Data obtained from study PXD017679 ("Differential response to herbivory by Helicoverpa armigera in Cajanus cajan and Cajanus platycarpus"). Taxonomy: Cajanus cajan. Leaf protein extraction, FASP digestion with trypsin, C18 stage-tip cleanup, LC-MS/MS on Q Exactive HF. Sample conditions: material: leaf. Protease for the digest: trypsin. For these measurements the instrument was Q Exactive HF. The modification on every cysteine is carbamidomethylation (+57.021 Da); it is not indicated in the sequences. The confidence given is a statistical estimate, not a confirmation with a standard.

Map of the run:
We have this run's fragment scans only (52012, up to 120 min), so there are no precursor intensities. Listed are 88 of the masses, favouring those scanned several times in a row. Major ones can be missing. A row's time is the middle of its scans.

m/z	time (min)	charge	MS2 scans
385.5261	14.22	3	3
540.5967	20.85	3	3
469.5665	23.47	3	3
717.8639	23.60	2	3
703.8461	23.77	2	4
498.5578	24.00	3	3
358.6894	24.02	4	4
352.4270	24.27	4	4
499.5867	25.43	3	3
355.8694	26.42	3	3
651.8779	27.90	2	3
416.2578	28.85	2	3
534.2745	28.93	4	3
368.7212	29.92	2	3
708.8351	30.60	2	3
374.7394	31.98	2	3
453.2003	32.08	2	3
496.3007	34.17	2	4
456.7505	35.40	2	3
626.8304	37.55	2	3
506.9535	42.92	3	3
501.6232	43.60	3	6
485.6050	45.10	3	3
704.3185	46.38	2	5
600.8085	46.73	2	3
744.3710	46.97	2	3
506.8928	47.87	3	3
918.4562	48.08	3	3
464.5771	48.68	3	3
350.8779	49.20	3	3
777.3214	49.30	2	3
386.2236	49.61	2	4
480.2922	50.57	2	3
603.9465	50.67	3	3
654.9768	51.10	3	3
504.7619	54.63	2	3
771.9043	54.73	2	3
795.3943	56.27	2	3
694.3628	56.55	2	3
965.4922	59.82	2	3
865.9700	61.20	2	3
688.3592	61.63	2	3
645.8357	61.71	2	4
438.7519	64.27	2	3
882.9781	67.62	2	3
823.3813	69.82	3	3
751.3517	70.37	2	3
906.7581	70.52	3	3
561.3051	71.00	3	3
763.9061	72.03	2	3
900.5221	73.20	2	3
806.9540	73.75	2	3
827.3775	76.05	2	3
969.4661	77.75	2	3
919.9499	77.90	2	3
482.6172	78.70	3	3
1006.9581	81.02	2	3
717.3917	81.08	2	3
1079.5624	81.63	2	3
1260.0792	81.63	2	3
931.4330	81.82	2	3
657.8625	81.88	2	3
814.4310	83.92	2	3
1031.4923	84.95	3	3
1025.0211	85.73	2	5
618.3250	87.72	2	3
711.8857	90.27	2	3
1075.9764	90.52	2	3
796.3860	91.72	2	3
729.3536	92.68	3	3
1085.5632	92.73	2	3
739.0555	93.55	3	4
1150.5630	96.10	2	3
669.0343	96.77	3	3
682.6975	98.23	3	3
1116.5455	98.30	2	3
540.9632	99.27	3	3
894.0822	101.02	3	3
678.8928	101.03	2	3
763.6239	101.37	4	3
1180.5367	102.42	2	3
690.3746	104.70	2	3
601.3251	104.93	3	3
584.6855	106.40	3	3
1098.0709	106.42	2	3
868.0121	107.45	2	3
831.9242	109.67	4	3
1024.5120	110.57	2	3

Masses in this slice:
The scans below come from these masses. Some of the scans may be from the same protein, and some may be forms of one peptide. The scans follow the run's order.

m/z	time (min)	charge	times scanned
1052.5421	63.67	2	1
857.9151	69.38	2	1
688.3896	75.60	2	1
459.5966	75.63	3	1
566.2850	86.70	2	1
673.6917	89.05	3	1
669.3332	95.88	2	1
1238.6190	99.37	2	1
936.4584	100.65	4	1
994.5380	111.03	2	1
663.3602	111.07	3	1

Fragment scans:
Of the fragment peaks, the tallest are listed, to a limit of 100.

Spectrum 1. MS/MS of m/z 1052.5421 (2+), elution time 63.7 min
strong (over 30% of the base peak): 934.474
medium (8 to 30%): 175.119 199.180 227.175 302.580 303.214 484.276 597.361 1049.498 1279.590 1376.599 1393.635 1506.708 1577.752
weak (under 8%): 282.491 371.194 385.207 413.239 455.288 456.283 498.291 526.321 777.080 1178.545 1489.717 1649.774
Marked peaks:
175.119 y1 +R
303.214 y2 +K
934.474 y7
1049.498 y8 +D
1178.545 y9 +E
1279.590 y10 +T
1393.635 y11 +N
1506.708 y12 +L
1577.752 y13 +A
227.175 b2 +LI
455.288 b4 +VE
526.321 b5 +A
597.361 b6 +A
1376.599 y11-NH3
199.180 a2
371.194 int(VEAA)
385.207 int(EAAL)
413.239 int(IVEA)
Top candidate: LIVEAALNTEDPQYQDKR with an M+1 precursor - 99%

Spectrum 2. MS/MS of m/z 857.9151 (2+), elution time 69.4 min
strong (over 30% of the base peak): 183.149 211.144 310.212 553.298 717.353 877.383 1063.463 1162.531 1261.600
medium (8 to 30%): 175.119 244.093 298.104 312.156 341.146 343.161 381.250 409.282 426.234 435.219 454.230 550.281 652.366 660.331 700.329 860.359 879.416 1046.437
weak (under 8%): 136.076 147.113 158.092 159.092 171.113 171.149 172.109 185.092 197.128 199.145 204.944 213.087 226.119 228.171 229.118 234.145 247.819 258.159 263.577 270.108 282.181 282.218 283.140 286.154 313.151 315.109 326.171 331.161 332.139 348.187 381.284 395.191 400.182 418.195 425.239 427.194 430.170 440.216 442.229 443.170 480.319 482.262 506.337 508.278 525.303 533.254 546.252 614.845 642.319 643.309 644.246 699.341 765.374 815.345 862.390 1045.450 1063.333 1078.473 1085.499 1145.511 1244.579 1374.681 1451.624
Marked peaks:
147.113 y1 +K
234.145 y2 +S
348.187 y3 +N
435.219 y4 +S
660.331 y6 +PQ
717.353 y7 +G
877.383 y8 +C
1063.463 y9 +W
1162.531 y10 +V
1261.600 y11 +V
1374.681 y12 +I
244.093 b3 +AGD
341.146 b4 +P
454.230 b5 +I
553.298 b6 +V
652.366 b7 +V
331.161 y3-NH3
418.195 y4-NH3
546.252 y5-NH3
642.319 y6-H2O
643.309 y6-NH3
699.341 y7-H2O
700.329 y7-NH3
860.359 y8-NH3
1045.450 y9-H2O
1046.437 y9-NH3
1145.511 y10-NH3
1244.579 y11-NH3
313.151 a4
426.234 a5
525.303 a6
171.149 int(VV-CO)
183.149 int(PI-CO)
185.092 int(DP-CO)
199.145 int(VV)
211.144 int(PI)
213.087 int(DP)
226.119 int(PQ)
258.159 int(VW-CO)
270.108 int(GDP)
283.140 int(GPQ)
286.154 int(VW)
310.212 int(PIV)
326.171 int(DPI)
409.282 int(PIVV)
425.239 int(DPIV)
427.194 int(PQSN)
443.170 int(CGPQ)
159.092 imm(W)
Top candidate: AGDPIVVWCGPQSNSK - 99%

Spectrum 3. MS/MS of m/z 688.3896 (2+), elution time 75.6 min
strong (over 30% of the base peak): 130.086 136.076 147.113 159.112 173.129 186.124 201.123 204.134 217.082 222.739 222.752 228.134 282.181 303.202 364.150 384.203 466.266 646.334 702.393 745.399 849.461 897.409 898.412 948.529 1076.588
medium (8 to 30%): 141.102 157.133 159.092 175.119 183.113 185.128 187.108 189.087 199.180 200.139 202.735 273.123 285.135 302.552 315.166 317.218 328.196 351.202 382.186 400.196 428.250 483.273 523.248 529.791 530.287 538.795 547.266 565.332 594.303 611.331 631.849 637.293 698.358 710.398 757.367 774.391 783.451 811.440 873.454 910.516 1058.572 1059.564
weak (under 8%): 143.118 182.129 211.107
Marked peaks:
147.113 y1 +K
204.134 y2 +G
303.202 y3 +V
466.266 y4 +Y
565.332 y5 +V
702.393 y6 +H
849.461 y7 +F
948.529 y8 +V
1076.588 y9 +Q
538.795 y9^2
631.849 y11^2 +SV
201.123 b2 +LS
428.250 b4 +VQ
811.440 b7 +VFH
910.516 b8 +V
130.086 y1-NH3
186.124 y2-H2O
187.108 y2-NH3
1059.564 y9-NH3
530.287 y9-NH3^2
183.113 b2-H2O
282.181 b3-H2O
173.129 a2
783.451 a7
200.139 int(VQ-CO)
228.134 int(VQ)
285.135 int(FH)
315.166 int(SVQ)
384.203 int(VFH)
400.196 int(HVY)
483.273 int(VFHV)
547.266 int(FHVY)
136.076 imm(Y)
Top candidate: LSVQVFHVYVGK - 99%

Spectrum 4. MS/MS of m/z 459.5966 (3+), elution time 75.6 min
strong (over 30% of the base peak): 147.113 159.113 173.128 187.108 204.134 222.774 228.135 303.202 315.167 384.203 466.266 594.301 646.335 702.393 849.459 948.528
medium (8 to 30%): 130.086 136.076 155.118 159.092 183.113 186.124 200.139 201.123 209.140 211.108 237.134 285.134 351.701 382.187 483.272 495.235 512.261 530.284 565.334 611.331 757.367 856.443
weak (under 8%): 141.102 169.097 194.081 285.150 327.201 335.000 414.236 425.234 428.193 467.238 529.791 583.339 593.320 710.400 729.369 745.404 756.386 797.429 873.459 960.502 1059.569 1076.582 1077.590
Marked peaks:
147.113 y1 +K
204.134 y2 +G
303.202 y3 +V
466.266 y4 +Y
565.334 y5 +V
702.393 y6 +H
351.701 y6^2
849.459 y7 +F
425.234 y7^2
948.528 y8 +V
1076.582 y9 +Q
201.123 b2 +LS
130.086 y1-NH3
186.124 y2-H2O
187.108 y2-NH3
1059.569 y9-NH3
530.284 y9-NH3^2
183.113 b2-H2O
173.128 a2
200.139 int(VQ-CO)
209.140 int(HV-CO)
228.135 int(VQ)
237.134 int(HV)
285.134 int(FH)
315.167 int(SVQ)
327.201 int(VQV)
384.203 int(VFH)
414.236 int(SVQV)
483.272 int(VFHV)
512.261 int(QVFH)
136.076 imm(Y)
1077.590 y9 13C
Top candidate: LSVQVFHVYVGK with an M+1 precursor - 99%

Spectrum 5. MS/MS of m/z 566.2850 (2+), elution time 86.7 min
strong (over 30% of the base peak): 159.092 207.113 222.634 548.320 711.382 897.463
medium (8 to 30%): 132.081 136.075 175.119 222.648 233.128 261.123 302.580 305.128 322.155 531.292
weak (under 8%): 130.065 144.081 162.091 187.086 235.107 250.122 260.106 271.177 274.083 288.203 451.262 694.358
Marked peaks:
175.119 y1 +R
288.203 y2 +I
451.262 y3 +Y
548.320 y4 +P
711.382 y5 +Y
897.463 y6 +W
235.107 b2 +SF
271.177 y2-NH3
531.292 y4-NH3
694.358 y5-NH3
207.113 a2
233.128 int(YP-CO)
261.123 int(YP)
136.075 imm(Y)
159.092 imm(W)
Top candidate: SFWYPYIR - 99%

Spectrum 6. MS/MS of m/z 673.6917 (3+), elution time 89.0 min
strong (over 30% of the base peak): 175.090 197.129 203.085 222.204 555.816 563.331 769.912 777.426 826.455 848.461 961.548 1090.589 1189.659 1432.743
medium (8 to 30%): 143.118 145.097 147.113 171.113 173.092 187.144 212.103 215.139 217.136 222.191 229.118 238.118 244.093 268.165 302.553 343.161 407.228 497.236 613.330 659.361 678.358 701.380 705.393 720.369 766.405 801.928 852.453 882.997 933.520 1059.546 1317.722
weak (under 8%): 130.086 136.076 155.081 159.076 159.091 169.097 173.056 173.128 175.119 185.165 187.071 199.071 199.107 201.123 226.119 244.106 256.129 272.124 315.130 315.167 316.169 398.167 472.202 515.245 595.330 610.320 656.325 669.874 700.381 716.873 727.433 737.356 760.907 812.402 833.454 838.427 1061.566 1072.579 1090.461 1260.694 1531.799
Marked peaks:
147.113 y1 +K
407.228 y3 +PY
563.331 y4 +R
678.358 y5 +D
777.426 y6 +V
848.461 y7 +A
961.548 y8 +L
1090.589 y9 +E
1189.659 y10 +V
595.330 y10^2
1260.694 y11 +A
1317.722 y12 +G
659.361 y12^2
1432.743 y13 +D
716.873 y13^2
1531.799 y14 +V
766.405 y14^2
801.928 y15^2 +A
852.453 y16^2 +T
203.085 b2 +AM
316.169 b3 +L
130.086 y1-NH3
1072.579 y9-H2O
812.402 b9-H2O
175.090 a2
143.118 int(AV-CO)
145.097 int(TA-CO)
155.081 int(TA-H2O)
171.113 int(AV)
173.056 int(DG)
173.092 int(TA)
187.144 int(LT-CO)
197.129 int(LT-H2O)
201.123 int(VE-CO)
215.139 int(LT)
229.118 int(VE)
244.093 int(DGA)
272.124 int(VDG)
343.161 int(AVDG)
136.076 imm(Y)
Top candidate: AMLTAVDGAVELAVDRPYK - 99%

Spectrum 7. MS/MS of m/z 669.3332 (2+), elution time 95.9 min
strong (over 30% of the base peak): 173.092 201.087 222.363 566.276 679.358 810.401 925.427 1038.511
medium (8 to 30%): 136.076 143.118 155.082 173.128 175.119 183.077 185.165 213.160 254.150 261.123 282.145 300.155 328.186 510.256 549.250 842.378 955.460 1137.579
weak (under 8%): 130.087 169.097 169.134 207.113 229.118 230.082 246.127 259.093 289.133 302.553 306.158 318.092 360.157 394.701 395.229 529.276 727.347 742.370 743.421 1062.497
Marked peaks:
175.119 y1 +R
306.158 y2 +M
566.276 y4 +PY
679.358 y5 +L
810.401 y6 +M
925.427 y7 +D
1038.511 y8 +L
1137.579 y9 +V
201.087 b2 +EA
300.155 b3 +V
289.133 y2-NH3
549.250 y4-NH3
183.077 b2-H2O
282.145 b3-H2O
395.229 b4-H2O
510.256 b5-H2O
173.092 a2
185.165 int(VL-CO)
213.160 int(VL)
229.118 int(LD)
261.123 int(PY)
328.186 int(VLD)
360.157 int(LDM)
136.076 imm(Y)
Top candidate: EAVLDMLPYMR - 99%

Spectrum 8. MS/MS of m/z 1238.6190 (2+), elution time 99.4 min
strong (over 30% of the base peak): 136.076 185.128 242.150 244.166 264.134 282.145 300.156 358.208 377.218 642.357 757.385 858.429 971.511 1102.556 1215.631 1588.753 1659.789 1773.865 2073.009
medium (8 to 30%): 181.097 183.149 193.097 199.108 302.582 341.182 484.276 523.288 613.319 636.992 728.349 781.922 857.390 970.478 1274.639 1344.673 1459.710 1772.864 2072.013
Marked peaks:
244.166 y2 +PK
358.208 y3 +N
642.357 y6 +GNL
757.385 y7 +D
858.429 y8 +T
971.511 y9 +L
1102.556 y10 +M
1215.631 y11 +L
1344.673 y12 +E
1459.710 y13 +D
1588.753 y14 +E
1659.789 y15 +A
1772.864 y16 +L
2072.013 y19 +PTT
185.128 b2 +LA
242.150 b3 +G
341.182 y3-NH3
181.097 int(PT-H2O)
199.108 int(PT)
282.145 int(PTT-H2O)
300.156 int(PTT)
484.276 int(PTTLA)
613.319 int(PTTLAE)
136.076 imm(Y)
Top candidate: LAGYPTTLAEDELMLTDGNLNPK - 99%

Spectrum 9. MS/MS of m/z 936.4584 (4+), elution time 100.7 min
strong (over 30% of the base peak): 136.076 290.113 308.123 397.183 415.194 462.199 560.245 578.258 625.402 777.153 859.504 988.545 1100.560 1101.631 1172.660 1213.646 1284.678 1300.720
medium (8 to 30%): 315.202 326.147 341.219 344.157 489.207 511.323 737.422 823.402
Marked peaks: nothing assigned
Top candidate: no peptide assigned

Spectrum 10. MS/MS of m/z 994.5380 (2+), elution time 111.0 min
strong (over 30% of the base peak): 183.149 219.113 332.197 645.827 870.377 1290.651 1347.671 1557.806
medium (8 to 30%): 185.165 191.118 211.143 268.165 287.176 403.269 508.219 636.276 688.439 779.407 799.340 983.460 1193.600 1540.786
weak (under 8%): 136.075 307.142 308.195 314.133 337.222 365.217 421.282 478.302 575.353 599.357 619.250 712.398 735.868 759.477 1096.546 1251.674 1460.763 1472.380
Marked peaks:
307.142 y2 +CK
508.219 y4 +SN
636.276 y5 +Q
799.340 y6 +Y
870.377 y7 +A
983.460 y8 +L
1096.546 y9 +L
1193.600 y10 +P
1290.651 y11 +P
645.827 y11^2
1347.671 y12 +G
1460.763 y13 +L
1557.806 y14 +P
779.407 y14^2
219.113 b2 +FA
332.197 b3 +L
619.250 y5-NH3
1540.786 y14-NH3
191.118 a2
183.149 int(PL-CO)
211.143 int(PL)
268.165 int(PLG)
308.195 int(PPL)
365.217 int(PLGP)
421.282 int(PPLL)
575.353 int(PLGPPL)
136.075 imm(Y)
Top candidate: FALVPLGPPLLAYQSNCK - 99%

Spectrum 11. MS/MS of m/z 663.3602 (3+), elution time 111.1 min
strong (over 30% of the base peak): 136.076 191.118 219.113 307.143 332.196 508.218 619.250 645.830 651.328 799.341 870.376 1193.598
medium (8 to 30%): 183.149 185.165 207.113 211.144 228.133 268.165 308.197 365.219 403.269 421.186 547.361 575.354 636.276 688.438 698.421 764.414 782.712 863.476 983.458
Same neutral mass as scan 10, at another charge and at about the same time. Shared peaks include scan 10's y2, y4, y5, y6, y7, y8, y10 and y11^2.
Marked peaks:
307.143 y2 +CK
421.186 y3 +N
508.218 y4 +S
636.276 y5 +Q
799.341 y6 +Y
870.376 y7 +A
983.458 y8 +L
1193.598 y10 +PL
645.830 y11^2 +P
219.113 b2 +FA
332.196 b3 +L
698.421 b7
619.250 y5-NH3
191.118 a2
183.149 int(PL-CO)
211.144 int(PL)
268.165 int(PLG)
308.197 int(PPL)
365.219 int(PLGP)
575.354 int(PLGPPL)
136.076 imm(Y)
Top candidate: FALVPLGPPLLAYQSNCK - 99%

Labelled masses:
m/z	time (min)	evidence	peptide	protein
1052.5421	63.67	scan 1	LIVEAALNTEDPQYQDKR with an M+1 precursor	Rubisco LSMT substrate-binding domain-containing protein (A0A151RP58)
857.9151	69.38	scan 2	AGDPIVVWCGPQSNSK	Rubisco LSMT substrate-binding domain-containing protein (A0A151RP58)
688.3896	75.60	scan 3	LSVQVFHVYVGK	Rubisco LSMT substrate-binding domain-containing protein (A0A151RP58)
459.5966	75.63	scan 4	LSVQVFHVYVGK with an M+1 precursor	Rubisco LSMT substrate-binding domain-containing protein (A0A151RP58)
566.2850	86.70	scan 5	SFWYPYIR	Rubisco LSMT substrate-binding domain-containing protein (A0A151RP58)
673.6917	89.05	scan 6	AMLTAVDGAVELAVDRPYK	Rubisco LSMT substrate-binding domain-containing protein (A0A151RP58)
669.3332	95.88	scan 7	EAVLDMLPYMR	Rubisco LSMT substrate-binding domain-containing protein (A0A151RP58)
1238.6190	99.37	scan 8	LAGYPTTLAEDELMLTDGNLNPK	Rubisco LSMT substrate-binding domain-containing protein (A0A151RP58)
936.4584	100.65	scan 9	no label	-
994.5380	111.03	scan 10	FALVPLGPPLLAYQSNCK	Rubisco LSMT substrate-binding domain-containing protein (A0A151RP58)
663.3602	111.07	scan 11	FALVPLGPPLLAYQSNCK	Rubisco LSMT substrate-binding domain-containing protein (A0A151RP58)

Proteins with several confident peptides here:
- Scans 1, 2, 3, 4, 5, 6, 7, 8, 10 and 11: 8 peptides of Rubisco LSMT substrate-binding domain-containing protein (KK1_034196, A0A151RP58). These scans cover residues 161-168, 269-321, 338-355, 364-375, 378-388 and 431-453 of its 499 residues.